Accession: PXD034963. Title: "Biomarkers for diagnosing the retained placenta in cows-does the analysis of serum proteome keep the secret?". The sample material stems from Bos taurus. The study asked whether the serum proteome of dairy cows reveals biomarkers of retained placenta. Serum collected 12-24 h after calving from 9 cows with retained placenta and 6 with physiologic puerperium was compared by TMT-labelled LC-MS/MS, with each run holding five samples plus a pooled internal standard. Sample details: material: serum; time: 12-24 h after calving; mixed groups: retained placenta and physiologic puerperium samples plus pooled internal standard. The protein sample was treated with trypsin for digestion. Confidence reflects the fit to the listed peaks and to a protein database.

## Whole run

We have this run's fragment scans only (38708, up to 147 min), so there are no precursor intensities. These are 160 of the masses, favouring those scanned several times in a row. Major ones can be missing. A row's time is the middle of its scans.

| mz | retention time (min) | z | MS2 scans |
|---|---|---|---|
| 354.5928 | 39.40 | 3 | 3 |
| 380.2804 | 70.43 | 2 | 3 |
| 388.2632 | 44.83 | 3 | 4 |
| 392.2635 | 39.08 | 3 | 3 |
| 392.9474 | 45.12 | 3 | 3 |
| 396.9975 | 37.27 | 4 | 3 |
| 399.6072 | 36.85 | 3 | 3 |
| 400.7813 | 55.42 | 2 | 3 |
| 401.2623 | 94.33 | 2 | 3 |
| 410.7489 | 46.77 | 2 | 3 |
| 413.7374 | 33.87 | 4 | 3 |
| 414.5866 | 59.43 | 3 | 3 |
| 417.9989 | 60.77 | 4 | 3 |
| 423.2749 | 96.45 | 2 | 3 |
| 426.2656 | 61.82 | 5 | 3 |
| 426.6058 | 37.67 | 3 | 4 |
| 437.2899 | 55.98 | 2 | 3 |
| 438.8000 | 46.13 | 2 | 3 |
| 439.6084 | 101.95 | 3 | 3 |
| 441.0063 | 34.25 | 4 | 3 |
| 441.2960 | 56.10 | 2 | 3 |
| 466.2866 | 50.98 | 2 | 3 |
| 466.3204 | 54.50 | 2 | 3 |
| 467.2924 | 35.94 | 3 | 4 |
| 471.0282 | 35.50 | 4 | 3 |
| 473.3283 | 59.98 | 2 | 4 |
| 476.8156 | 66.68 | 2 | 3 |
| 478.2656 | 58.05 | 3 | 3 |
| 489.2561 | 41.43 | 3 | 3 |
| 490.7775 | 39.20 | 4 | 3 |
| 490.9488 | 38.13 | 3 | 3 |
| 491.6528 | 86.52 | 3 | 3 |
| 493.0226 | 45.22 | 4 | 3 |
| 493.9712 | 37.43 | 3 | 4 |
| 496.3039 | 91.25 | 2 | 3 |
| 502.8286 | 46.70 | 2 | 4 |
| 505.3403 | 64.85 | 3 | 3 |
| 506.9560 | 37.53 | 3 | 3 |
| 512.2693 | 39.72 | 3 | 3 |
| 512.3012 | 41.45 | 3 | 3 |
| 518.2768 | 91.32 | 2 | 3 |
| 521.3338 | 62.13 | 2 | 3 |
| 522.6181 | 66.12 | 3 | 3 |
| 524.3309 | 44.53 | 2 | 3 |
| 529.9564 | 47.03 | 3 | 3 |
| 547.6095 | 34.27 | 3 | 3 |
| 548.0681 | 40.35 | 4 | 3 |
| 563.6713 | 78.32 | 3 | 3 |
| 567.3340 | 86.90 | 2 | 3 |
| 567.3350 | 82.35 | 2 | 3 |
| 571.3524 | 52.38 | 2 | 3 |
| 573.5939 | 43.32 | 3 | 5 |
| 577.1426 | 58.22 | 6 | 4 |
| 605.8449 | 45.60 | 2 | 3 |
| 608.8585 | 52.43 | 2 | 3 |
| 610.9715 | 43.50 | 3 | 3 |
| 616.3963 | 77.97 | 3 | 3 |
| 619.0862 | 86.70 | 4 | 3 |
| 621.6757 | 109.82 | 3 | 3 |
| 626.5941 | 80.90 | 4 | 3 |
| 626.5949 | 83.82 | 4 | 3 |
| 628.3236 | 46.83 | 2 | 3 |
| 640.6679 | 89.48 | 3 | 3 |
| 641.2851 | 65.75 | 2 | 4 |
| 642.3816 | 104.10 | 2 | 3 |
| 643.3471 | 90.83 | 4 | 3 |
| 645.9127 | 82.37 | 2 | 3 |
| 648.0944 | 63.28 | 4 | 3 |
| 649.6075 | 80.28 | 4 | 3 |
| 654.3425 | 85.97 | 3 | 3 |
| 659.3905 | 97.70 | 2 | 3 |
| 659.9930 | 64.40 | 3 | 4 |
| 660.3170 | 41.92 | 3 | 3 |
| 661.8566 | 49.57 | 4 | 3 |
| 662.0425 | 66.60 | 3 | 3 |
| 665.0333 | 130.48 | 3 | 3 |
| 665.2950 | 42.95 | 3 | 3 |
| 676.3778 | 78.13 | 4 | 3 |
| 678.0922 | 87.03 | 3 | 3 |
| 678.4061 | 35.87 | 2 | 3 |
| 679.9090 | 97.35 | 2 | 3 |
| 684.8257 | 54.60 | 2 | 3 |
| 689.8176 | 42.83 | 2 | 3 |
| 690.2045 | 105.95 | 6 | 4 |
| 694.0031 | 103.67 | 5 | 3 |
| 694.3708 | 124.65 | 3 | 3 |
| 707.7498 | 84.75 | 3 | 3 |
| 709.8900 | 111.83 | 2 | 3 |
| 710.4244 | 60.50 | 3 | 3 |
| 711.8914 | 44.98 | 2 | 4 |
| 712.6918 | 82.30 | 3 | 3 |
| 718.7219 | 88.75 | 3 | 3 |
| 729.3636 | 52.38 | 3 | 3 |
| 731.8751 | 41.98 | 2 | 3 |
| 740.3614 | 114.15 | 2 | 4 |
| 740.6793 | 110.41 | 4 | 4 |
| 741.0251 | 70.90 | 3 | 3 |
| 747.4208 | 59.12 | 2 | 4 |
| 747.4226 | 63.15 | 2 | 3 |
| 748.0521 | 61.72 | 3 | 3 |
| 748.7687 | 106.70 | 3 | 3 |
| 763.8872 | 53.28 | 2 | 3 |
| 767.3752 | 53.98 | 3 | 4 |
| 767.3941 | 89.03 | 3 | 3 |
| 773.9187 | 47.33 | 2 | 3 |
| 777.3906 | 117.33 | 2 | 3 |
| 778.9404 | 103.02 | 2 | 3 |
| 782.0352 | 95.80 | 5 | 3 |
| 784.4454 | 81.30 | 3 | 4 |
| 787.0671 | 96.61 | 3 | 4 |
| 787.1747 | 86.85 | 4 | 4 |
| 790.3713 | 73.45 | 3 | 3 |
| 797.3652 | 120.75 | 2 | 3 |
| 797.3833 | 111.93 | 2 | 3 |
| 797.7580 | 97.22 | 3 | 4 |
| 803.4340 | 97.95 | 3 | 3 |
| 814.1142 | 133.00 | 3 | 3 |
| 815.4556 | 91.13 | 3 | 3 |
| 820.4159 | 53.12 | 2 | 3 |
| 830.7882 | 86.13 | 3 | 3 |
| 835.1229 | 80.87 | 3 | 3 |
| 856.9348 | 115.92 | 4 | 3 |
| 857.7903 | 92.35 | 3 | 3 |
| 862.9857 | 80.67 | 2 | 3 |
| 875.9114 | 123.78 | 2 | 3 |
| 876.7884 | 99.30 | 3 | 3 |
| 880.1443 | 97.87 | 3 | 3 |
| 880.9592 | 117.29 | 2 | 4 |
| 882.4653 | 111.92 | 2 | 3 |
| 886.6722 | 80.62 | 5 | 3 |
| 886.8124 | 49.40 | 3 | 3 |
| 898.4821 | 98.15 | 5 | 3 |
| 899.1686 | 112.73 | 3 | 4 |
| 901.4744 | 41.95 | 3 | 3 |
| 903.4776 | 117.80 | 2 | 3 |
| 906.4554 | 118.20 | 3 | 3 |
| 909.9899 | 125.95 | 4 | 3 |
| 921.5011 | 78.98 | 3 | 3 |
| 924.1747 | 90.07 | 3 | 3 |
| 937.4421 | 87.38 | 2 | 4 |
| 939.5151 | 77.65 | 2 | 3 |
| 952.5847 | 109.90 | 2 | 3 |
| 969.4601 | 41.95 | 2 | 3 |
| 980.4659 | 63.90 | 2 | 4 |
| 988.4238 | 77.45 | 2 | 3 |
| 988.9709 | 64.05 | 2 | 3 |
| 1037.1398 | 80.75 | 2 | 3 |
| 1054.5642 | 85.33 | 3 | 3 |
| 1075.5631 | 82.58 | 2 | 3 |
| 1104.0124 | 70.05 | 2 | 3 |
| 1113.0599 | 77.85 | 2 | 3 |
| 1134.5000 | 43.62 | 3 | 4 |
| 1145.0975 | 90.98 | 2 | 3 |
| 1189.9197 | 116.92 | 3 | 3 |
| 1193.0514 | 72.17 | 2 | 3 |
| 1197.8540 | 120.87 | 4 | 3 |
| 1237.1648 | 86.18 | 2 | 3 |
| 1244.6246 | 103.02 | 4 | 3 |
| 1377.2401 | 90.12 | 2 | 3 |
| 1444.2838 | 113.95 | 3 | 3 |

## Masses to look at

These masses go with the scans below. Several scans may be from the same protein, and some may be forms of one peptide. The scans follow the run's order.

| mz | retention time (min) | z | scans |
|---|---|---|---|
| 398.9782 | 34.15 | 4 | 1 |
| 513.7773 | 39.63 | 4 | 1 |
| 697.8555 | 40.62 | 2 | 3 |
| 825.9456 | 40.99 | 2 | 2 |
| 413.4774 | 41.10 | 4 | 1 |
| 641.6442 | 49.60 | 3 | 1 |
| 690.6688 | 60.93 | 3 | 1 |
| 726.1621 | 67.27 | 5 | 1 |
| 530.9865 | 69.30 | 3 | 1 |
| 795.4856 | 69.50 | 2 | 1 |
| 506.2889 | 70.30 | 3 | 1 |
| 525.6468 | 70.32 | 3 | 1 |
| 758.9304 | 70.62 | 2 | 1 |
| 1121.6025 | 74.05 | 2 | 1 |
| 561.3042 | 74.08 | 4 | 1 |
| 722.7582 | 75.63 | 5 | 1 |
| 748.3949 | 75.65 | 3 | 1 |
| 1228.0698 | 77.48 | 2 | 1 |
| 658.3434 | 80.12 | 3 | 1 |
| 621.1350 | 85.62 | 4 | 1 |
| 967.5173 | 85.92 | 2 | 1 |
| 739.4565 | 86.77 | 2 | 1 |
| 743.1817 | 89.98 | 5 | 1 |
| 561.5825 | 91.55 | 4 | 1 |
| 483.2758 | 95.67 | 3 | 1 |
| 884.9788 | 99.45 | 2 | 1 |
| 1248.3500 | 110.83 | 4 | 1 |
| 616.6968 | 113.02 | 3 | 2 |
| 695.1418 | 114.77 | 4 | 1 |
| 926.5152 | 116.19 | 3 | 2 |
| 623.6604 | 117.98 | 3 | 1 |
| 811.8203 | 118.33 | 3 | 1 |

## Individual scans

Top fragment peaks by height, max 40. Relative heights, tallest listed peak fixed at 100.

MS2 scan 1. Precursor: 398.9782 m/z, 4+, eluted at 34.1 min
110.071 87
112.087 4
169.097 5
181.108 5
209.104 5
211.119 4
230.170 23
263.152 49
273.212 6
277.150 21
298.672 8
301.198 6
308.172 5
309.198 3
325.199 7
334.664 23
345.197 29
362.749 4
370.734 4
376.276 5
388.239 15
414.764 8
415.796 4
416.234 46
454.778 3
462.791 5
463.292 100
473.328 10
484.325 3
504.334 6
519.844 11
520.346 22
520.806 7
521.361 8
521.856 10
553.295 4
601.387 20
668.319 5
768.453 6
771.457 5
Assigned peaks:
376.28 → y(1)
504.33 → y(3)
601.39 → y(4)
301.20 → y(4) 2+
414.76 → y(6) 2+
463.29 → y(7) 2+
309.20 → y(7) 3+
520.81 → y(8) 2+
345.20 → b(1)
416.23 → b(2)
553.30 → b(3)
277.15 → b(3) 2+
668.32 → b(4)
334.66 → b(4) 2+
370.73 → y(5)-NH3 2+
454.78 → y(7)-NH3 2+
388.24 → a(2)
169.10 → internal-PA
181.11 → internal-AH-CO
209.10 → internal-AH
325.20 → internal-PAR
110.07 → immonium H
112.09 → immonium R-NH3
230.17 → tag ion
Best candidate: [TMT6plex]-DAHDPARPGAK[TMT6plex]
Reliability: 99%
Alternative assignments: n/a

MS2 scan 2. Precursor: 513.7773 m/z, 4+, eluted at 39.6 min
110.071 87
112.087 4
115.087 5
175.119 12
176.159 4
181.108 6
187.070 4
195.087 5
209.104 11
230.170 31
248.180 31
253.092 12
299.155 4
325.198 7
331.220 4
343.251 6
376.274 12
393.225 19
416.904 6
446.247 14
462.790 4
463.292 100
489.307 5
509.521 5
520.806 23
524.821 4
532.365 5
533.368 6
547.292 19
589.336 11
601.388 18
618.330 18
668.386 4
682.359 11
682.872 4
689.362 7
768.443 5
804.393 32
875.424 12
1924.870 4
Compared with scan 1, this peptide measures about 459.20 Da heavier. Recurring here: scan 1's y(1), y(4), y(7) 2+ and y(8) 2+. Moved by the same mass: scan 1's b(1) to 804.39 (b(6) here), b(2) to 875.42 (b(7) here).
Assigned peaks:
376.27 → y(1)
601.39 → y(4)
463.29 → y(7) 2+
520.81 → y(8) 2+
589.34 → y(9) 2+
393.23 → y(9) 3+
416.90 → y(10) 3+
682.36 → y(11) 2+
331.22 → b(1)
446.25 → b(2)
547.29 → b(3)
618.33 → b(4)
689.36 → b(5)
804.39 → b(6)
875.42 → b(7)
509.52 → prec-NH3 4+
181.11 → internal-AH-CO
187.07 → internal-AD
209.10 → internal-AH
253.09 → internal-HD
325.20 → internal-PAR
110.07 → immonium H
112.09 → immonium R-NH3
230.17 → tag ion
Best candidate: [TMT6plex]-TDTAADAHDPARPGAK[TMT6plex]
Reliability: 99%
Alternative assignments: n/a

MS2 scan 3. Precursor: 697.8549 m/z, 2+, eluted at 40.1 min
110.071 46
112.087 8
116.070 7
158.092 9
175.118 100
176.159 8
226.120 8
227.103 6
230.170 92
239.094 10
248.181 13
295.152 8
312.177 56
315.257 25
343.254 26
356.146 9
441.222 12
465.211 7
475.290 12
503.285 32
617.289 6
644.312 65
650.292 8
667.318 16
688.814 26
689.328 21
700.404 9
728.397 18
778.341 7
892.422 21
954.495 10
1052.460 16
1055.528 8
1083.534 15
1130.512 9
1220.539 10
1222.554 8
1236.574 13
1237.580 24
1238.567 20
Assigned peaks:
175.12 → y(1)
312.18 → y(2)
441.22 → y(3)
667.32 → y(5)
892.42 → y(7)
1052.46 → y(8)
343.25 → b(1)
503.29 → b(2)
728.40 → b(4)
954.50 → b(6)
1083.53 → b(7)
158.09 → y(1)-NH3
295.15 → y(2)-NH3
650.29 → y(5)-NH3
778.34 → y(6)-NH3
315.26 → a(1)
475.29 → a(2)
700.40 → a(4)
226.12 → internal-PQ
227.10 → internal-PE
356.15 → internal-PEE
110.07 → immonium H
112.09 → immonium R-NH3
230.17 → tag ion
Best candidate: [TMT6plex]-IC[Carbamidomethyl]PQPEEHR
Reliability: 99%
Alternative assignments: n/a

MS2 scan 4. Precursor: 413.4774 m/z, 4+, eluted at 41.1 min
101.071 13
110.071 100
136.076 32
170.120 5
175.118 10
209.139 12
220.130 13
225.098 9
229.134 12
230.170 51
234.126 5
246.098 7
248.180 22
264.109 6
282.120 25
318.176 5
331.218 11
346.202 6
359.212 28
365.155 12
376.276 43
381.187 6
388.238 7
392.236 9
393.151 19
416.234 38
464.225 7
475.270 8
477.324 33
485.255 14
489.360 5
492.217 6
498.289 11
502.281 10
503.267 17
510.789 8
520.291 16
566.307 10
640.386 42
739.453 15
Assigned peaks:
376.28 → y(1)
477.32 → y(2)
640.39 → y(3)
739.45 → y(4)
510.79 → y(7) 2+
359.21 → b(1)
416.23 → b(2)
503.27 → b(3)
502.28 → y(7)-NH3 2+
566.31 → y(8)-NH3 2+
485.26 → b(3)-H2O
331.22 → a(1)
388.24 → a(2)
475.27 → a(3)
225.10 → internal-SH
264.11 → internal-GSH-H2O
282.12 → internal-GSH
381.19 → internal-GSHV
101.07 → immonium Q
110.07 → immonium H
136.08 → immonium Y
230.17 → tag ion
Best candidate: [TMT6plex]-EGSQGSHVYTK[TMT6plex]
Reliability: 99%
Alternative assignments: n/a

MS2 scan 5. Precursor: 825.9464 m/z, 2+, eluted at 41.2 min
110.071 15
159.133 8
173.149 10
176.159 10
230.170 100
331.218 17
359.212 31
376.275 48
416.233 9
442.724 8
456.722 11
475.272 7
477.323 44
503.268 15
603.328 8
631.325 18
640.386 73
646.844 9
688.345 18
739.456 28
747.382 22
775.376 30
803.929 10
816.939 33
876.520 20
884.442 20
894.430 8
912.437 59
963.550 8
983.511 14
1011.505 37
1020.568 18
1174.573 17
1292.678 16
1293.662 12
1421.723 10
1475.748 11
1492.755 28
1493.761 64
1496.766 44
The same neutral mass as scan 4, at another charge and at about the same time. Shared peaks include that scan's b(1), b(2), b(3), y(1), y(2), y(3) and y(4).
Assigned peaks:
376.28 → y(1)
477.32 → y(2)
640.39 → y(3)
739.46 → y(4)
876.52 → y(5)
963.55 → y(6)
1020.57 → y(7)
1292.68 → y(10)
646.84 → y(10) 2+
359.21 → b(1)
416.23 → b(2)
503.27 → b(3)
631.33 → b(4)
688.35 → b(5)
775.38 → b(6)
912.44 → b(7)
456.72 → b(7) 2+
1011.51 → b(8)
1174.57 → b(9)
894.43 → b(7)-H2O
331.22 → a(1)
475.27 → a(3)
603.33 → a(4)
747.38 → a(6)
884.44 → a(7)
983.51 → a(8)
816.94 → prec-H2O 2+
110.07 → immonium H
230.17 → tag ion
Best candidate: [TMT6plex]-EGSQGSHVYTK[TMT6plex]
Reliability: 99%
Alternative assignments: n/a

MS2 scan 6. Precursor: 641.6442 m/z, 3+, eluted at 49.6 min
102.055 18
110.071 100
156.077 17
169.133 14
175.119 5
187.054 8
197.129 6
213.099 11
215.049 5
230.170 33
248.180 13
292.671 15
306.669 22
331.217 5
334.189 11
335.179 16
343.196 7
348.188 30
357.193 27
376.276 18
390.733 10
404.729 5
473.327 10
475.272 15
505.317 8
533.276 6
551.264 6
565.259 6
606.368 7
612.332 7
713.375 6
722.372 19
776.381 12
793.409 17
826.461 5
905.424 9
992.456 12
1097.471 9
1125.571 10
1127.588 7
Assigned peaks:
376.28 → y(1)
505.32 → y(2)
722.37 → y(4)
793.41 → y(5)
331.22 → b(1)
776.38 → b(5)
905.42 → b(6)
992.46 → b(7)
565.26 → b(8) 2+
102.06 → immonium E
110.07 → immonium H
230.17 → tag ion
Best candidate: [TMT6plex]-TC[Carbamidomethyl]VADESHAGC[Carbamidomethyl]EK[TMT6plex] with an M+1 precursor
Reliability: 90%
Alternative assignments: n/a

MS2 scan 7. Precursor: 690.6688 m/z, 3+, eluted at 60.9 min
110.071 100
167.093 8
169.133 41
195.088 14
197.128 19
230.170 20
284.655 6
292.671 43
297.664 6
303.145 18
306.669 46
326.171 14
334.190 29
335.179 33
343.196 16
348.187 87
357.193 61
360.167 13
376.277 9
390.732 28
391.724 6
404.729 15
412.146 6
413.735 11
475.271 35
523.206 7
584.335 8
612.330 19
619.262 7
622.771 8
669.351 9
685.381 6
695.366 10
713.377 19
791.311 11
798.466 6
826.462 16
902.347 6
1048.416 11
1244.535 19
Assigned peaks:
303.15 → y(2)
360.17 → y(3)
619.26 → y(5)
791.31 → y(7)
1048.42 → y(9)
1244.54 → y(11)
622.77 → y(11) 2+
475.27 → b(3)
612.33 → b(4)
306.67 → b(4) 2+
713.38 → b(5)
357.19 → b(5) 2+
826.46 → b(6)
413.74 → b(6) 2+
902.35 → y(8)-NH3
297.66 → b(4)-H2O 2+
695.37 → b(5)-H2O
348.19 → b(5)-H2O 2+
404.73 → b(6)-H2O 2+
584.34 → a(4)
685.38 → a(5)
798.47 → a(6)
167.09 → internal-GH-CO
169.13 → internal-PV-CO
195.09 → internal-GH
197.13 → internal-PV
326.17 → internal-PVE
110.07 → immonium H
230.17 → tag ion
Best candidate: [TMT6plex]-SGTHTLPVEQGDMQGHF
Reliability: 99%
Alternative assignments: n/a

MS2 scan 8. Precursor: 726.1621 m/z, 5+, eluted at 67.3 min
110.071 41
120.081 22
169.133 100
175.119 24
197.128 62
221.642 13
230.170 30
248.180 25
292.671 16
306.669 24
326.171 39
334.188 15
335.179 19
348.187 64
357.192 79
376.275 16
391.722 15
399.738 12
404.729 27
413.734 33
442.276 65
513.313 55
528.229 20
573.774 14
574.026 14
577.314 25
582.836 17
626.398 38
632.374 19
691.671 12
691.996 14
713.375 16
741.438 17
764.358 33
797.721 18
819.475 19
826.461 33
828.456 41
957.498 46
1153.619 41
Assigned peaks:
175.12 → y(1)
442.28 → y(4)
221.64 → y(4) 2+
513.31 → y(5)
626.40 → y(6)
828.46 → y(8)
957.50 → y(9)
1153.62 → y(11)
577.31 → y(11) 2+
306.67 → b(4) 2+
713.38 → b(5)
357.19 → b(5) 2+
826.46 → b(6)
413.73 → b(6) 2+
348.19 → b(5)-H2O 2+
404.73 → b(6)-H2O 2+
169.13 → internal-PV-CO
197.13 → internal-PV
326.17 → internal-PVE
528.23 → internal-PVESD
110.07 → immonium H
120.08 → immonium F
230.17 → tag ion
Best candidate: [TMT6plex]-SGTHTLPVEQGDM[Oxidation]QGHFSMSVPVESDIAPVAR with an M+2 precursor
Reliability: 40%
Alternative assignments: [TMT6plex]-SGTHTLPVEQGDMQGHFSM[Oxidation]SVPVESDIAPVAR with an M+2 precursor (prob. 35%); [TMT6plex]-SGTHTLPVEQGDMQGH[Oxidation]FSMSVPVESDIAPVAR with an M+2 precursor (prob. 10%); another sequence or form (prob. 15%)
Positional isomers that this scan does not fully resolve.

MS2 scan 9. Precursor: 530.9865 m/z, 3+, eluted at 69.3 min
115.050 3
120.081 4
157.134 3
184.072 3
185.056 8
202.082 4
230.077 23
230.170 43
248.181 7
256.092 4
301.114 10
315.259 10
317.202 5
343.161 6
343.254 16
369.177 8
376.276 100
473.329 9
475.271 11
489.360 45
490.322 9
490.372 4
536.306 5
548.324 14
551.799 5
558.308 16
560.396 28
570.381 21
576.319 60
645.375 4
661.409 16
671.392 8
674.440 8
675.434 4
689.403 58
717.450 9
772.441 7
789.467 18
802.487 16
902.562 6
Assigned peaks:
376.28 → y(1)
489.36 → y(2)
560.40 → y(3)
674.44 → y(4)
789.47 → y(5)
317.20 → b(1)
475.27 → b(3)
576.32 → b(4)
689.40 → b(5)
802.49 → b(6)
772.44 → y(5)-NH3
558.31 → b(4)-H2O
671.39 → b(5)-H2O
548.32 → a(4)
661.41 → a(5)
202.08 → internal-N[Deamidated]N-CO
230.08 → internal-N[Deamidated]N
301.11 → internal-N[Deamidated]NA
343.16 → internal-LN[Deamidated]N
230.17 → tag ion
Best candidate: [TMT6plex]-STGTLLN[Deamidated]NAIK[TMT6plex]
Reliability: 85%
Alternative assignments: [TMT6plex]-STGTLLNN[Deamidated]AIK[TMT6plex] (prob. 15%)
Positional isomers that this scan does not fully resolve.

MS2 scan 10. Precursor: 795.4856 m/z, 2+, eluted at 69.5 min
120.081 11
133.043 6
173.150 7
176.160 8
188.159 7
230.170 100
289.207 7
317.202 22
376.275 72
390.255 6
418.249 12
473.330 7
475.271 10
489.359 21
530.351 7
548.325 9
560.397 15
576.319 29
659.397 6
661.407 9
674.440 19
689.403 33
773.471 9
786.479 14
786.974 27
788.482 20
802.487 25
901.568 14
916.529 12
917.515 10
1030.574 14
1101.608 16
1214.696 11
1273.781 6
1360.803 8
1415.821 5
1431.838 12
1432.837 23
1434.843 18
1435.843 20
Relative to scan 9, this peptide measures about 0.98 Da lighter. Recurring here: scan 9's b(3), b(4), b(5), b(6), y(1), y(2), y(3) and y(4). Shifted by that mass: scan 9's y(5) to 788.48.
Assigned peaks:
376.28 → y(1)
489.36 → y(2)
560.40 → y(3)
674.44 → y(4)
788.48 → y(5)
901.57 → y(6)
317.20 → b(1)
418.25 → b(2)
475.27 → b(3)
576.32 → b(4)
689.40 → b(5)
802.49 → b(6)
916.53 → b(7)
1030.57 → b(8)
1101.61 → b(9)
1214.70 → b(10)
289.21 → a(1)
390.26 → a(2)
548.33 → a(4)
661.41 → a(5)
786.48 → prec-H2O 2+
786.97 → prec-NH3 2+
230.17 → tag ion
Best candidate: [TMT6plex]-STGTLLNNAIK[TMT6plex]
Reliability: 99%
Alternative assignments: n/a

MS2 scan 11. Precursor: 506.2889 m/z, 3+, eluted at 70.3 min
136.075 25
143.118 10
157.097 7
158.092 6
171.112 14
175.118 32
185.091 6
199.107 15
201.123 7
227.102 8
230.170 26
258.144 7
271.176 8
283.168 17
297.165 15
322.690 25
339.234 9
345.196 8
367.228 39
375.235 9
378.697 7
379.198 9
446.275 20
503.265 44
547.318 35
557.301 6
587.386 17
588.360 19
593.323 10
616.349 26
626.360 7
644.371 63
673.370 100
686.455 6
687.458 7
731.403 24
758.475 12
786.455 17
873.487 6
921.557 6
Assigned peaks:
175.12 → y(1)
375.24 → y(3)
446.28 → y(4)
547.32 → y(5)
644.37 → y(6)
322.69 → y(6) 2+
731.40 → y(7)
345.20 → b(1)
503.27 → b(3)
616.35 → b(4)
673.37 → b(5)
786.46 → b(6)
873.49 → b(7)
158.09 → y(1)-NH3
271.18 → y(2)-NH3
626.36 → y(6)-H2O
143.12 → internal-GL-CO
157.10 → internal-SP-CO
171.11 → internal-GL
185.09 → internal-SP
199.11 → internal-PT
201.12 → internal-LS
258.14 → internal-GLS
230.17 → tag ion
Best candidate: [TMT6plex]-DTGLGLSPTASLR
Reliability: 99%
Alternative assignments: n/a

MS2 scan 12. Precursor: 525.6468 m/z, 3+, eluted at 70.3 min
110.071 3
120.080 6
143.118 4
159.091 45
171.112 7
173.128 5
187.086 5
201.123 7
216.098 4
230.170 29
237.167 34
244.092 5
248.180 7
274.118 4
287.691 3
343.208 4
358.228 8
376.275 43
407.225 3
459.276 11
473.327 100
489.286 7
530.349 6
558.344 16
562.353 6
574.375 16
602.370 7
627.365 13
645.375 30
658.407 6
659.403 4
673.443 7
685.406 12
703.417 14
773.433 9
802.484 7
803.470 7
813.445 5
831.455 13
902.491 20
Assigned peaks:
376.28 → y(1)
473.33 → y(2)
237.17 → y(2) 2+
574.38 → y(3)
287.69 → y(3) 2+
673.44 → y(4)
358.23 → b(1)
459.28 → b(2)
558.34 → b(3)
645.38 → b(4)
831.46 → b(5)
902.49 → b(6)
627.37 → b(4)-H2O
813.45 → b(5)-H2O
530.35 → a(3)
143.12 → internal-AV-CO
171.11 → internal-AV
173.13 → internal-TV-CO
201.12 → internal-TV
274.12 → internal-SW
159.09 → immonium W
230.17 → tag ion
Best candidate: [TMT6plex]-QTVSWAVTPK[TMT6plex]
Reliability: 99%
Alternative assignments: n/a

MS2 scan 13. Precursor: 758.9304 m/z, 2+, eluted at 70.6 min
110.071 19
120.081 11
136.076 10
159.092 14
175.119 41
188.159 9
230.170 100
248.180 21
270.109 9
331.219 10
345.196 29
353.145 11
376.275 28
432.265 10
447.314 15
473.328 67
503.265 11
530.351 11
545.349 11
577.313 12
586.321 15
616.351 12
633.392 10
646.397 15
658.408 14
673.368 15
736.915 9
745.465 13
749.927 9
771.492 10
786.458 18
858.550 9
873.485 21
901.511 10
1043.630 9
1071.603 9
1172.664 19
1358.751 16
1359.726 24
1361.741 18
The same neutral mass as scan 11, in a different charge state and at about the same time. Recurring here: scan 11's b(1), b(3), b(4), b(5), b(6), b(7) and y(1).
Assigned peaks:
175.12 → y(1)
901.51 → y(9)
1172.66 → y(12)
345.20 → b(1)
503.27 → b(3)
616.35 → b(4)
673.37 → b(5)
786.46 → b(6)
873.49 → b(7)
749.93 → prec-H2O 2+
230.17 → tag ion
Best candidate: [TMT6plex]-DTGLGLSPTASLR
Reliability: 99%
Alternative assignments: n/a

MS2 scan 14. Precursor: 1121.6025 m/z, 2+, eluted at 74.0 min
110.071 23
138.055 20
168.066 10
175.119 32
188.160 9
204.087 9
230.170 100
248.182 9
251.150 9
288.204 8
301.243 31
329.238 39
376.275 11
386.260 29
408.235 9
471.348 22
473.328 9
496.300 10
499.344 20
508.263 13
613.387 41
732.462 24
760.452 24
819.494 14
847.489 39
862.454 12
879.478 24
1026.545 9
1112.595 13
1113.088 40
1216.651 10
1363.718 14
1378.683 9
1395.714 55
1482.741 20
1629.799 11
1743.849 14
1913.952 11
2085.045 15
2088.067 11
Assigned peaks:
175.12 → y(1)
288.20 → y(2)
496.30 → y(4)
879.48 → y(8)
1026.55 → y(9)
1395.71 → y(13)
1482.74 → y(14)
1629.80 → y(15)
1743.85 → y(16)
1913.95 → y(18)
329.24 → b(1)
386.26 → b(2)
499.34 → b(3)
613.39 → b(4)
760.45 → b(5)
847.49 → b(6)
1216.65 → b(10)
1363.72 → b(11)
408.24 → y(3)-NH3
862.45 → y(8)-NH3
1378.68 → y(13)-NH3
301.24 → a(1)
471.35 → a(3)
732.46 → a(5)
819.49 → a(6)
1112.60 → prec-H2O 2+
1113.09 → prec-NH3 2+
251.15 → internal-HL
110.07 → immonium H
230.17 → tag ion
Best candidate: [TMT6plex]-VGLNFSPGQSFPASQAHLR
Reliability: 99%
Alternative assignments: n/a

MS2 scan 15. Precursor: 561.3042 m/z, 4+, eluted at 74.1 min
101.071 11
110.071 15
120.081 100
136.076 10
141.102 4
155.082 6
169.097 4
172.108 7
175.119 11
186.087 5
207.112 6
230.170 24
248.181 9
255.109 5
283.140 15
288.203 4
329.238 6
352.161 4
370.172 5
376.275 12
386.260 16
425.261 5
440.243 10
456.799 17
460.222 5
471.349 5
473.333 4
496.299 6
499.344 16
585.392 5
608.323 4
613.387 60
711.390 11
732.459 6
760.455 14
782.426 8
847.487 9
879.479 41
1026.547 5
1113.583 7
The same neutral mass as scan 14, at another charge and at about the same time. Recurring here: scan 14's b(4), b(5), b(6), y(1), y(2), y(4), y(8) and y(9).
Assigned peaks:
175.12 → y(1)
288.20 → y(2)
425.26 → y(3)
496.30 → y(4)
711.39 → y(6)
782.43 → y(7)
879.48 → y(8)
440.24 → y(8) 2+
1026.55 → y(9)
1113.58 → y(10)
329.24 → b(1)
386.26 → b(2)
499.34 → b(3)
613.39 → b(4)
760.46 → b(5)
847.49 → b(6)
471.35 → a(3)
585.39 → a(4)
732.46 → a(5)
141.10 → internal-PA-CO
155.08 → internal-PG
169.10 → internal-PA
186.09 → internal-GQ
283.14 → internal-PGQ
370.17 → internal-SPGQ
460.22 → internal-QSFP
101.07 → immonium Q
110.07 → immonium H
120.08 → immonium F
230.17 → tag ion
Best candidate: [TMT6plex]-VGLNFSPGQSFPASQAHLR
Reliability: 99%
Alternative assignments: n/a

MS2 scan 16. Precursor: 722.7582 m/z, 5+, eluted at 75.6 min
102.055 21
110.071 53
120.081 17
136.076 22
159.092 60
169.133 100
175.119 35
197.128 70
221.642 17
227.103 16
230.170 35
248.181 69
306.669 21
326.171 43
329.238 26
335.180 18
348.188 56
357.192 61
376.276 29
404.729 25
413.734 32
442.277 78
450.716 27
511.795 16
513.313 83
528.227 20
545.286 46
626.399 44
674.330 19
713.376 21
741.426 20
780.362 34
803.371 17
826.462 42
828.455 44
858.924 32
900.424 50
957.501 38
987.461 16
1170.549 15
Assigned peaks:
175.12 → y(1)
442.28 → y(4)
221.64 → y(4) 2+
513.31 → y(5)
626.40 → y(6)
741.43 → y(7)
828.46 → y(8)
957.50 → y(9)
306.67 → b(4) 2+
713.38 → b(5)
357.19 → b(5) 2+
826.46 → b(6)
413.73 → b(6) 2+
511.80 → b(8) 2+
348.19 → b(5)-H2O 2+
404.73 → b(6)-H2O 2+
169.13 → internal-PV-CO
197.13 → internal-PV
326.17 → internal-PVE
528.23 → internal-PVESD
102.06 → immonium E
110.07 → immonium H
120.08 → immonium F
230.17 → tag ion
Best candidate: [TMT6plex]-SGTHTLPVEQGDMQGHFSMSVPVESDIAPVAR with an M+1 precursor
Reliability: 75%
Alternative assignments: [TMT6plex]-SGTHTLPVEQGDMQ[Deamidated]GHFSMSVPVESDIAPVAR (prob. 5%); [TMT6plex]-SGTHTLPVEQ[Deamidated]GDMQGHFSMSVPVESDIAPVAR (prob. 5%)
The extra dalton could be deamidation or an isotope peak.

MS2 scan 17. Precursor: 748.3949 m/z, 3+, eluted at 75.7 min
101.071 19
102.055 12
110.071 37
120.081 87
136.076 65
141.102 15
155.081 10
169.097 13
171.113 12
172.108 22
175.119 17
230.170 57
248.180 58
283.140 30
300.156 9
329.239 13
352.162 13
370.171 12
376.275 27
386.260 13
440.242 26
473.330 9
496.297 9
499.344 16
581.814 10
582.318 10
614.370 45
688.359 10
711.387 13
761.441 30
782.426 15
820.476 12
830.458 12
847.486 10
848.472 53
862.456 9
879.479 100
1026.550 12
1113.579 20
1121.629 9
Relative to scan 14, the neutral mass is about 0.97 Da heavier. The peaks in common include that scan's b(1), b(2), b(3), y(1), y(4), y(8) and y(9). Shifted by that mass: that scan's b(4) to 614.37, b(5) to 761.44, b(6) to 848.47.
Assigned peaks:
175.12 → y(1)
496.30 → y(4)
711.39 → y(6)
782.43 → y(7)
879.48 → y(8)
440.24 → y(8) 2+
1026.55 → y(9)
1113.58 → y(10)
329.24 → b(1)
386.26 → b(2)
499.34 → b(3)
614.37 → b(4)
761.44 → b(5)
848.47 → b(6)
862.46 → y(8)-NH3
830.46 → b(6)-H2O
820.48 → a(6)
141.10 → internal-PA-CO
155.08 → internal-PG
169.10 → internal-PA
171.11 → internal-GL
283.14 → internal-PGQ
370.17 → internal-SPGQ
101.07 → immonium Q
110.07 → immonium H
120.08 → immonium F
230.17 → tag ion
Best candidate: [TMT6plex]-VGLN[Deamidated]FSPGQSFPASQAHLR
Reliability: 99%
Alternative assignments: n/a

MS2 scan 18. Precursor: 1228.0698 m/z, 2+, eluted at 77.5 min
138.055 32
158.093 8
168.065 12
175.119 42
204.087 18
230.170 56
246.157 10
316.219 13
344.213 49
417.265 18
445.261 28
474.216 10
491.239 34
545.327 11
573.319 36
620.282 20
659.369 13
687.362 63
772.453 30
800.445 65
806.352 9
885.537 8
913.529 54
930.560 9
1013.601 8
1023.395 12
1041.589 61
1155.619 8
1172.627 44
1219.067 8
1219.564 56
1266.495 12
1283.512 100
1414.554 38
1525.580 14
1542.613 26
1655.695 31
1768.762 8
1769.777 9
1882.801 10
Assigned peaks:
175.12 → y(1)
246.16 → y(2)
491.24 → y(4)
620.28 → y(5)
806.35 → y(7)
1023.40 → y(9)
1283.51 → y(11)
1414.55 → y(12)
1542.61 → y(13)
1655.70 → y(14)
344.21 → b(1)
445.26 → b(2)
573.32 → b(3)
687.36 → b(4)
800.45 → b(5)
913.53 → b(6)
1041.59 → b(7)
1172.63 → b(8)
158.09 → y(1)-NH3
474.22 → y(4)-NH3
1266.50 → y(11)-NH3
1525.58 → y(13)-NH3
316.22 → a(1)
417.27 → a(2)
545.33 → a(3)
659.37 → a(4)
772.45 → a(5)
885.54 → a(6)
1219.07 → prec-H2O 2+
1219.56 → prec-NH3 2+
230.17 → tag ion
Best candidate: [TMT6plex]-NTQNLLQMPYGC[Carbamidomethyl]GEQ[Deamidated]NMAR
Reliability: 95%
Alternative assignments: n/a

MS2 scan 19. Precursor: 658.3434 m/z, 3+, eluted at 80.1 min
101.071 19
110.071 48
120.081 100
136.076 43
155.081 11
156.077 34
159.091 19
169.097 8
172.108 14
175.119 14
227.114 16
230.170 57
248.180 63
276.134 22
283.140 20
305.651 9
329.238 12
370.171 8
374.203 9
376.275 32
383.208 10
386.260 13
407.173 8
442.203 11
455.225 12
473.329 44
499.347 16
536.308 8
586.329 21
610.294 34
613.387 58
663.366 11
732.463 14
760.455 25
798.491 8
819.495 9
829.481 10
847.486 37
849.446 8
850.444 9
Relative to scan 15, the neutral mass is about 269.18 Da lighter. Shared peaks include that scan's b(1), b(2), b(3), b(4), b(5) and b(6). Moved by the same mass, divided by the ion's charge: that scan's y(3) to 156.08 (y(1) here), y(4) to 227.11 (y(2) here), y(6) to 442.20 (y(4) here), y(8) to 610.29 (y(6) here), y(8) 2+ to 305.65 (y(6) 2+ here).
Assigned peaks:
156.08 → y(1)
227.11 → y(2)
442.20 → y(4)
610.29 → y(6)
305.65 → y(6) 2+
329.24 → b(1)
386.26 → b(2)
499.35 → b(3)
613.39 → b(4)
760.46 → b(5)
847.49 → b(6)
829.48 → b(6)-H2O
732.46 → a(5)
819.50 → a(6)
155.08 → internal-PG
169.10 → internal-PA
283.14 → internal-PGQ
370.17 → internal-SPGQ
455.23 → internal-PASQA
101.07 → immonium Q
110.07 → immonium H
120.08 → immonium F
230.17 → tag ion
Best candidate: [TMT6plex]-VGLNFSPGQSFPASQAH
Reliability: 99%
Alternative assignments: n/a

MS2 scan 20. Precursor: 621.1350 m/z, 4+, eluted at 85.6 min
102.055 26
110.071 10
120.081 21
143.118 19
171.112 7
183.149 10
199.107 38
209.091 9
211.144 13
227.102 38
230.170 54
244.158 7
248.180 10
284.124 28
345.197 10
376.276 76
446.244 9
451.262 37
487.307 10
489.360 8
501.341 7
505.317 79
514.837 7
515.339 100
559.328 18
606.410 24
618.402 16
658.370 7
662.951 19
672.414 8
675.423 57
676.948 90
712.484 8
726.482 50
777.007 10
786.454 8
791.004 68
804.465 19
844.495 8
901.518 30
Assigned peaks:
376.28 → y(1)
505.32 → y(2)
618.40 → y(3)
675.42 → y(4)
804.47 → y(5)
901.52 → y(6)
451.26 → y(6) 2+
345.20 → b(1)
446.24 → b(2)
559.33 → b(3)
672.41 → b(4)
515.34 → b(5) 2+
676.95 → b(8) 2+
726.48 → b(9) 2+
791.00 → b(10) 2+
487.31 → y(2)-H2O
244.16 → y(2)-H2O 2+
786.45 → y(5)-H2O
143.12 → internal-GL-CO
171.11 → internal-GL
183.15 → internal-PL-CO
199.11 → internal-EP-CO
209.09 → internal-EP-H2O
211.14 → internal-PL
227.10 → internal-EP
284.12 → internal-PEG
102.06 → immonium E
230.17 → tag ion
Best candidate: [TMT6plex]-DTIIK[TMT6plex]PLLVEPEGLEK[TMT6plex]
Reliability: 99%
Alternative assignments: n/a

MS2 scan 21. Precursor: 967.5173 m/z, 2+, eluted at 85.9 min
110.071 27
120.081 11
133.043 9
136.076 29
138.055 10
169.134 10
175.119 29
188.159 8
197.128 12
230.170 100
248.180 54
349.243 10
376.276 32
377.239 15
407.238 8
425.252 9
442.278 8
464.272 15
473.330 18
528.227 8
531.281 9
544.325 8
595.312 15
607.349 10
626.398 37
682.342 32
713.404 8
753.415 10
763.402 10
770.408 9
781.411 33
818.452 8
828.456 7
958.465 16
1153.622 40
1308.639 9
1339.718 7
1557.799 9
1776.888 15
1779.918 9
Assigned peaks:
175.12 → y(1)
442.28 → y(4)
626.40 → y(6)
828.46 → y(8)
1153.62 → y(11)
1339.72 → y(13)
1557.80 → y(15)
377.24 → b(1)
464.27 → b(2)
595.31 → b(3)
682.34 → b(4)
781.41 → b(5)
1308.64 → b(10)
425.25 → y(4)-NH3
763.40 → b(5)-H2O
349.24 → a(1)
753.42 → a(5)
169.13 → internal-VP-CO
197.13 → internal-VP
528.23 → internal-PVESD
120.08 → immonium F
230.17 → tag ion
Best candidate: [TMT6plex]-FSMSVPVESDIAPVAR
Reliability: 99%
Alternative assignments: n/a

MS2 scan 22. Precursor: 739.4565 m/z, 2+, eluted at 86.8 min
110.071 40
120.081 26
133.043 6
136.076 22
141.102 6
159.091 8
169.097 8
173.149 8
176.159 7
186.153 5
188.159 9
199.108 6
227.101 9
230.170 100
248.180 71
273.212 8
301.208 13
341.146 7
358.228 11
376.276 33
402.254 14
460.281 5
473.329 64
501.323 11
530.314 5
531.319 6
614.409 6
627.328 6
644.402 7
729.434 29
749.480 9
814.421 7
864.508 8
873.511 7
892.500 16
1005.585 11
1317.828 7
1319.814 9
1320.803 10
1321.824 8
Assigned peaks:
376.28 → y(1)
473.33 → y(2)
749.48 → y(4)
864.51 → y(5)
301.21 → b(1)
402.25 → b(2)
501.32 → b(3)
614.41 → b(4)
729.43 → b(5)
892.50 → b(6)
1005.59 → b(7)
530.31 → y(7)-NH3 2+
273.21 → a(1)
136.08 → immonium Y
230.17 → tag ion
Best candidate: [TMT6plex]-ATVLN[Deamidated]YLPK[TMT6plex]
Reliability: 99%
Alternative assignments: n/a

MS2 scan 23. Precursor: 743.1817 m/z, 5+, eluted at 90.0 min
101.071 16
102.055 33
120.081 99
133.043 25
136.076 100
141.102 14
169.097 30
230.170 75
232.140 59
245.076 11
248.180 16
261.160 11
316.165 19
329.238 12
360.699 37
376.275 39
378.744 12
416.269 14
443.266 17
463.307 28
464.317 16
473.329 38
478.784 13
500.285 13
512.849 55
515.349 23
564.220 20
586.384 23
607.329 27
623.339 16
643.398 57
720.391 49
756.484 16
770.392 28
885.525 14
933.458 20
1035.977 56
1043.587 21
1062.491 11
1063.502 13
Assigned peaks:
232.14 → y(2)
564.22 → y(5)
1035.98 → y(15) 2+
329.24 → b(1)
416.27 → b(2)
643.40 → b(4)
756.48 → b(5)
885.53 → b(6)
1043.59 → b(8)
141.10 → internal-PA-CO
169.10 → internal-PA
261.16 → internal-FL
316.17 → internal-PAF
500.29 → internal-PAFLA
101.07 → immonium Q
102.06 → immonium E
120.08 → immonium F
133.04 → immonium C(cam)
136.08 → immonium Y
230.17 → tag ion
Best candidate: [TMT6plex]-VSVQLEASPAFLAVPEK[TMT6plex]EQETYC[Carbamidomethyl]IC[Carbamidomethyl]GN[Deamidated]GR
Reliability: 90%
Alternative assignments: n/a

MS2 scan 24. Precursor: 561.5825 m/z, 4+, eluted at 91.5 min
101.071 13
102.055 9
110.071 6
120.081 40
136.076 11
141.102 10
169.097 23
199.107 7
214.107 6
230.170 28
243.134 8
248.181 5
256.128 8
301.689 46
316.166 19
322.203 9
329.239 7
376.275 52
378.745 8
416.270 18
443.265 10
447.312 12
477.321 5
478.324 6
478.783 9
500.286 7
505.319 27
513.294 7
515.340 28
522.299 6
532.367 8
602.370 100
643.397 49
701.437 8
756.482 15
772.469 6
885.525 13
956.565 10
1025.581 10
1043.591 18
Against scan 23, the neutral mass is about 1468.57 Da lighter. Recurring here: that scan's b(1), b(2), b(4), b(5), b(6) and b(8). Moved by the same mass, divided by the ion's charge: that scan's y(15) 2+ to 301.69 (y(3) 2+ here).
Assigned peaks:
376.28 → y(1)
505.32 → y(2)
602.37 → y(3)
301.69 → y(3) 2+
701.44 → y(4)
772.47 → y(5)
329.24 → b(1)
416.27 → b(2)
515.34 → b(3)
643.40 → b(4)
756.48 → b(5)
885.53 → b(6)
956.57 → b(7)
1043.59 → b(8)
1025.58 → b(8)-H2O
141.10 → internal-PA-CO
169.10 → internal-PA
243.13 → internal-LE
256.13 → internal-ASP
316.17 → internal-PAF
500.29 → internal-PAFLA
101.07 → immonium Q
102.06 → immonium E
120.08 → immonium F
230.17 → tag ion
Best candidate: [TMT6plex]-VSVQLEASPAFLAVPEK[TMT6plex]
Reliability: 99%
Alternative assignments: n/a

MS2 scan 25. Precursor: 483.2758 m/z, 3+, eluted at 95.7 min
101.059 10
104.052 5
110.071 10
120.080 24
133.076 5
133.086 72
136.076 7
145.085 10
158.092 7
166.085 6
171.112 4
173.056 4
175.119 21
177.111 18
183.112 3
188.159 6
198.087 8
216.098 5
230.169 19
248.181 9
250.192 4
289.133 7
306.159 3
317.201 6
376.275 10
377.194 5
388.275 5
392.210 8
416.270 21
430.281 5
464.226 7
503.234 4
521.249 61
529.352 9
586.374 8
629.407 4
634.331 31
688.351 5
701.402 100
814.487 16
Assigned peaks:
175.12 → y(1)
306.16 → y(2)
377.19 → y(3)
464.23 → y(4)
521.25 → y(5)
634.33 → y(6)
317.20 → b(1)
416.27 → b(2)
529.35 → b(3)
586.37 → b(4)
701.40 → b(5)
814.49 → b(6)
158.09 → y(1)-NH3
289.13 → y(2)-NH3
503.23 → y(5)-H2O
388.28 → a(2)
171.11 → internal-LG
173.06 → internal-GD
198.09 → internal-GSA-H2O
216.10 → internal-GSA
104.05 → immonium M
230.17 → tag ion
Best candidate: [TMT6plex]-SVLGDILGSAMR
Reliability: 99%
Alternative assignments: n/a

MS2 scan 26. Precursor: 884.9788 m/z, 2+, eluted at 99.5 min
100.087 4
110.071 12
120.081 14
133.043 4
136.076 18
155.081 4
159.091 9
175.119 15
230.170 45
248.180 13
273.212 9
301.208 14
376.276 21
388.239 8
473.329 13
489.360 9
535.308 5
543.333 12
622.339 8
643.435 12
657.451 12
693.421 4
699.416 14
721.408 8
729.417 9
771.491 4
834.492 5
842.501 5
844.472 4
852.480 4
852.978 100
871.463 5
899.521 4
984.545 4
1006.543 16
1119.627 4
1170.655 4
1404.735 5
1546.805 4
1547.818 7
Assigned peaks:
175.12 → y(1)
301.21 → b(1)
388.24 → b(2)
535.31 → b(3)
622.34 → b(4)
721.41 → b(5)
834.49 → b(6)
1006.54 → b(8)
1119.63 → b(9)
699.42 → y(7)-CH4SO
871.46 → y(9)-CH4SO
984.55 → y(10)-CH4SO
1170.66 → y(12)-CH4SO
273.21 → a(1)
852.98 → prec-CH4SO 2+
120.08 → immonium F
230.17 → tag ion
Best candidate: [TMT6plex]-ASFSVLGDILGSAM[Oxidation]R
Reliability: 99%
Alternative assignments: n/a

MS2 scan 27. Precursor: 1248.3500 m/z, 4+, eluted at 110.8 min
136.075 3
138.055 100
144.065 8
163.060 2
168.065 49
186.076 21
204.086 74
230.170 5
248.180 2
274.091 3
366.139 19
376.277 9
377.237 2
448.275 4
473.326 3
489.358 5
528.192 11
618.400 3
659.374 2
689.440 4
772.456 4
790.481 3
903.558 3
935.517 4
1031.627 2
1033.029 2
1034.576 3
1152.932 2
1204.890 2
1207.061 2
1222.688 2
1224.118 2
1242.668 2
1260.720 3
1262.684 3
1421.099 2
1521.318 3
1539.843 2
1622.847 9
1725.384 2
Assigned peaks:
376.28 → y(1)
489.36 → y(2)
618.40 → y(3)
689.44 → y(4)
790.48 → y(5)
903.56 → y(6)
1031.63 → y(7)
1260.72 → y(9)
377.24 → b(1)
448.28 → b(2)
659.37 → b(4)
772.46 → b(5)
935.52 → b(6)
1034.58 → b(7)
1262.68 → b(9)
138.06 → ox HexNAc fragment
144.07 → ox HexNAc fragment
168.07 → ox HexNAc-2H2O
186.08 → ox HexNAc-H2O
204.09 → ox HexNAc
366.14 → ox HexHexNAc
528.19 → ox Hex2HexNAc
1521.32 → Y0 2+
1622.85 → Y1 2+
136.08 → immonium Y
230.17 → tag ion
Best candidate: [TMT6plex]-FAPNIYVLDYLN[Glycan:HexNAc4Hex7]ETQQLTAELK[TMT6plex] with an M+2 precursor
Reliability: 90%
Alternative assignments: n/a

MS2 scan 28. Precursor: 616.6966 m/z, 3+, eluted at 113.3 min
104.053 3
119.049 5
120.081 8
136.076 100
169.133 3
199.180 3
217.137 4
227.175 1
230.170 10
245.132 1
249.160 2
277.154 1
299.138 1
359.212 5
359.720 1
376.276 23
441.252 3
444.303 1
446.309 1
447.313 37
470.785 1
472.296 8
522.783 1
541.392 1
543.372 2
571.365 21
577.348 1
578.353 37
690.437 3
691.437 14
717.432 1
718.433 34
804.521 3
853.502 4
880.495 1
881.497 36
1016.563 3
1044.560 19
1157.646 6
Assigned peaks:
376.28 → y(1)
447.31 → y(2)
578.35 → y(3)
691.44 → y(4)
804.52 → y(5)
359.21 → b(1)
472.30 → b(2)
571.37 → b(3)
718.43 → b(4)
881.50 → b(5)
1044.56 → b(6)
1157.65 → b(7)
444.30 → a(2)
543.37 → a(3)
690.44 → a(4)
853.50 → a(5)
1016.56 → a(6)
199.18 → internal-LI-CO
217.14 → internal-IM-CO
227.18 → internal-LI
245.13 → internal-IM
249.16 → internal-YL-CO
277.15 → internal-YL
104.05 → immonium M
120.08 → immonium F
136.08 → immonium Y
230.17 → tag ion
Best candidate: [TMT6plex]-ELVFYYLIMAK[TMT6plex]
Reliability: 99%
Alternative assignments: n/a

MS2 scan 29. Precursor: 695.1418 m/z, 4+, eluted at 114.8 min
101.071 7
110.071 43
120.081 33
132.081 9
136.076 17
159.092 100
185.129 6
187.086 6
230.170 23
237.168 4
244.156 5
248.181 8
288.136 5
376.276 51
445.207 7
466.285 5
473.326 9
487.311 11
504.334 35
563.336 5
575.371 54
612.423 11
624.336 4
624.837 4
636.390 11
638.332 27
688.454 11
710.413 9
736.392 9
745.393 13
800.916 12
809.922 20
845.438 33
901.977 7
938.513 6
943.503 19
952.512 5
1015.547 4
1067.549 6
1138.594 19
Assigned peaks:
376.28 → y(1)
504.33 → y(2)
575.37 → y(3)
688.45 → y(4)
563.34 → b(3)
710.41 → b(4)
938.51 → b(6)
1067.55 → b(7)
1138.59 → b(8)
638.33 → b(9) 2+
745.39 → b(11) 2+
809.92 → b(12) 2+
845.44 → b(13) 2+
901.98 → b(14) 2+
952.51 → b(15) 2+
487.31 → y(2)-NH3
244.16 → y(2)-NH3 2+
736.39 → b(11)-H2O 2+
800.92 → b(12)-H2O 2+
943.50 → b(15)-H2O 2+
185.13 → internal-AL
288.14 → internal-TW
101.07 → immonium Q
110.07 → immonium H
120.08 → immonium F
136.08 → immonium Y
159.09 → immonium W
230.17 → tag ion
Best candidate: [TMT6plex]-GYIFIDEAHITEALTWLAQK[TMT6plex]
Reliability: 90%
Alternative assignments: n/a

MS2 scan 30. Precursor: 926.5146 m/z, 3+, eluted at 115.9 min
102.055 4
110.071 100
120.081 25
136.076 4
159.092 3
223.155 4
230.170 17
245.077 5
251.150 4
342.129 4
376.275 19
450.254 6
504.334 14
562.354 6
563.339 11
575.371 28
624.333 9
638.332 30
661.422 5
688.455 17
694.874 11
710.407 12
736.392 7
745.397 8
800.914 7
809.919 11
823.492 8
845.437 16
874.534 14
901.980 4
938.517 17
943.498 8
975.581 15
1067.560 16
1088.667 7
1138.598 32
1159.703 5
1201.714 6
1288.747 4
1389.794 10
The same neutral mass as scan 29, in a different charge state. Shared peaks include scan 29's b(11) 2+, b(12) 2+, b(13) 2+, b(14) 2+, y(1), y(2), y(3) and y(4).
Assigned peaks:
376.28 → y(1)
504.33 → y(2)
575.37 → y(3)
688.46 → y(4)
874.53 → y(5)
975.58 → y(6)
1088.67 → y(7)
1159.70 → y(8)
1288.75 → y(9)
1389.79 → y(10)
450.25 → b(2)
563.34 → b(3)
710.41 → b(4)
823.49 → b(5)
938.52 → b(6)
1067.56 → b(7)
1138.60 → b(8)
638.33 → b(9) 2+
694.87 → b(10) 2+
745.40 → b(11) 2+
809.92 → b(12) 2+
845.44 → b(13) 2+
901.98 → b(14) 2+
736.39 → b(11)-H2O 2+
800.91 → b(12)-H2O 2+
943.50 → b(15)-H2O 2+
223.16 → internal-HI-CO
245.08 → internal-DE
251.15 → internal-HI
102.06 → immonium E
110.07 → immonium H
120.08 → immonium F
136.08 → immonium Y
159.09 → immonium W
230.17 → tag ion
Best candidate: [TMT6plex]-GYIFIDEAHITEALTWLAQK[TMT6plex]
Reliability: 99%
Alternative assignments: n/a

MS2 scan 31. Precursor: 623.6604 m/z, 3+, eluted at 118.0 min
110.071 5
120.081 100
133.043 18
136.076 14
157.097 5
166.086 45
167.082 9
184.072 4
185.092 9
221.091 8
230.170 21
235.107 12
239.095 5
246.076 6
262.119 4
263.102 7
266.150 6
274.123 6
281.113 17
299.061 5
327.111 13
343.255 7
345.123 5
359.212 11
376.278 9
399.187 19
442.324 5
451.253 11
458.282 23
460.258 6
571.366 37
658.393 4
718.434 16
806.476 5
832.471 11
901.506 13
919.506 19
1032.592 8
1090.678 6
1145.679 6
Assigned peaks:
166.09 → y(1)
281.11 → y(2)
359.21 → b(1)
458.28 → b(2)
571.37 → b(3)
718.43 → b(4)
832.47 → b(5)
919.51 → b(6)
1032.59 → b(7)
1145.68 → b(8)
263.10 → y(2)-H2O
901.51 → b(6)-H2O
157.10 → internal-PS-CO
167.08 → internal-PS-H2O
185.09 → internal-PS
262.12 → internal-FN
274.12 → internal-LC[Carbamidomethyl]
327.11 → internal-C[Carbamidomethyl]PS-H2O
345.12 → internal-C[Carbamidomethyl]PS
399.19 → internal-PSVD
120.08 → immonium F
133.04 → immonium C(cam)
230.17 → tag ion
Best candidate: [TMT6plex]-EVIFNSLLC[Carbamidomethyl]PSVDF
Reliability: 99%
Alternative assignments: n/a

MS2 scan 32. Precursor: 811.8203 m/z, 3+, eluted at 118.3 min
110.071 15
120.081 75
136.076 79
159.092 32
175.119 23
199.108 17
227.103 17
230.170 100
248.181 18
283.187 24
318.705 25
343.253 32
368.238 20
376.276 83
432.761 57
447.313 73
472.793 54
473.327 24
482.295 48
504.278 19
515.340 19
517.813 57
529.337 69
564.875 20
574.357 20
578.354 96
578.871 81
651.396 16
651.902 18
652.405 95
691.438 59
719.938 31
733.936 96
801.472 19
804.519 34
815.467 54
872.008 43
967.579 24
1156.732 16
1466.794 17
Compared with scan 28, this peptide measures about 585.37 Da heavier. The peaks in common include that scan's y(1), y(2), y(3), y(4) and y(5). Moved by the same mass: that scan's b(3) to 1156.73 (b(6) here).
Assigned peaks:
376.28 → y(1)
447.31 → y(2)
578.35 → y(3)
691.44 → y(4)
804.52 → y(5)
967.58 → y(6)
472.79 → b(4) 2+
529.34 → b(5) 2+
1156.73 → b(6)
578.87 → b(6) 2+
652.41 → b(7) 2+
733.94 → b(8) 2+
815.47 → b(9) 2+
872.01 → b(10) 2+
120.08 → immonium F
136.08 → immonium Y
230.17 → tag ion
Best candidate: [TMT6plex]-DLK[TMT6plex]ELVFYYLIMAK[TMT6plex]
Reliability: 99%
Alternative assignments: n/a

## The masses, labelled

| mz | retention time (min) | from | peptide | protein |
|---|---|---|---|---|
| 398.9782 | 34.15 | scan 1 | [TMT6plex]-DAHDPARPGAK[TMT6plex] | A2M |
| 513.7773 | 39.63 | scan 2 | [TMT6plex]-TDTAADAHDPARPGAK[TMT6plex] | A2M |
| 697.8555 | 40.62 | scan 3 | [TMT6plex]-IC[Carbamidomethyl]PQPEEHR | A2M |
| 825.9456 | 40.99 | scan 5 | [TMT6plex]-EGSQGSHVYTK[TMT6plex] | A2M |
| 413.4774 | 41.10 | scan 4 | [TMT6plex]-EGSQGSHVYTK[TMT6plex] | A2M |
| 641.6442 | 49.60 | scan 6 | [TMT6plex]-TC[Carbamidomethyl]VADESHAGC[Carbamidomethyl]EK[TMT6plex] with an M+1 precursor | ALB |
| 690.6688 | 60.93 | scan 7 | [TMT6plex]-SGTHTLPVEQGDMQGHF | A2M |
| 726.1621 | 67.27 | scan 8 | [TMT6plex]-SGTHTLPVEQGDM[Oxidation]QGHFSMSVPVESDIAPVAR with an M+2 precursor (site uncertain) | A2M |
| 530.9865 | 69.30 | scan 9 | [TMT6plex]-STGTLLN[Deamidated]NAIK[TMT6plex] (site uncertain) | A2M |
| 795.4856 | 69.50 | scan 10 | [TMT6plex]-STGTLLNNAIK[TMT6plex] | A2M |
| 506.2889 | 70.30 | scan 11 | [TMT6plex]-DTGLGLSPTASLR | A2M |
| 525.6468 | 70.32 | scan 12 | [TMT6plex]-QTVSWAVTPK[TMT6plex] | A2M |
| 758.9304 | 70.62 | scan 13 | [TMT6plex]-DTGLGLSPTASLR | A2M |
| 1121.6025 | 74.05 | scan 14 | [TMT6plex]-VGLNFSPGQSFPASQAHLR | A2M |
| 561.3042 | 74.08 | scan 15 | [TMT6plex]-VGLNFSPGQSFPASQAHLR | A2M |
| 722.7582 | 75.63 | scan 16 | [TMT6plex]-SGTHTLPVEQGDMQGHFSMSVPVESDIAPVAR with an M+1 precursor (uncertain) | A2M |
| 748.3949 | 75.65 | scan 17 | [TMT6plex]-VGLN[Deamidated]FSPGQSFPASQAHLR | A2M |
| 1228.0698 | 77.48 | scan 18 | [TMT6plex]-NTQNLLQMPYGC[Carbamidomethyl]GEQ[Deamidated]NMAR | A2M |
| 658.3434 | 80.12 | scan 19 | [TMT6plex]-VGLNFSPGQSFPASQAH | A2M |
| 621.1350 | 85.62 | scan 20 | [TMT6plex]-DTIIK[TMT6plex]PLLVEPEGLEK[TMT6plex] | A2M |
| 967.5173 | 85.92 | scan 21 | [TMT6plex]-FSMSVPVESDIAPVAR | A2M |
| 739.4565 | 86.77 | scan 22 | [TMT6plex]-ATVLN[Deamidated]YLPK[TMT6plex] | A2M |
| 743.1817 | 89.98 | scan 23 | [TMT6plex]-VSVQLEASPAFLAVPEK[TMT6plex]EQETYC[Carbamidomethyl]IC[Carbamidomethyl]GN[Deamidated]GR | A2M |
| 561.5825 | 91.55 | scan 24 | [TMT6plex]-VSVQLEASPAFLAVPEK[TMT6plex] | A2M |
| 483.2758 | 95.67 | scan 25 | [TMT6plex]-SVLGDILGSAMR | A2M |
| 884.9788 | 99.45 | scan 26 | [TMT6plex]-ASFSVLGDILGSAM[Oxidation]R | A2M |
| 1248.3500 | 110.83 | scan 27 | [TMT6plex]-FAPNIYVLDYLN[Glycan:HexNAc4Hex7]ETQQLTAELK[TMT6plex] with an M+2 precursor | A2M |
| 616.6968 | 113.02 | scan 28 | [TMT6plex]-ELVFYYLIMAK[TMT6plex] | A2M |
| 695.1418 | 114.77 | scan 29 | [TMT6plex]-GYIFIDEAHITEALTWLAQK[TMT6plex] | A2M |
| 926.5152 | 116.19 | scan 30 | [TMT6plex]-GYIFIDEAHITEALTWLAQK[TMT6plex] | A2M |
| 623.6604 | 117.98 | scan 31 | [TMT6plex]-EVIFNSLLC[Carbamidomethyl]PSVDF | A2M |
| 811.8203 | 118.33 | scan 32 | [TMT6plex]-DLK[TMT6plex]ELVFYYLIMAK[TMT6plex] | A2M |

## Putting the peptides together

- Scans 1, 2, 3, 4, 5, 7, 8, 9, 10, 11, 12, 13, 14, 15, 16, 17, 18, 19, 20, 21, 22, 23, 24, 25, 26, 27, 28, 29, 30, 31 and 32: 24 peptides of Alpha-2-macroglobulin (A2M, Q7SIH1). These scans cover residues 489-502, 508-539, 568-586, 690-698, 777-789, 814-822, 826-864, 898-927, 948-963, 983-1038, 1091-1110, 1119-1129 and 1174-1184 of its 1510 residues.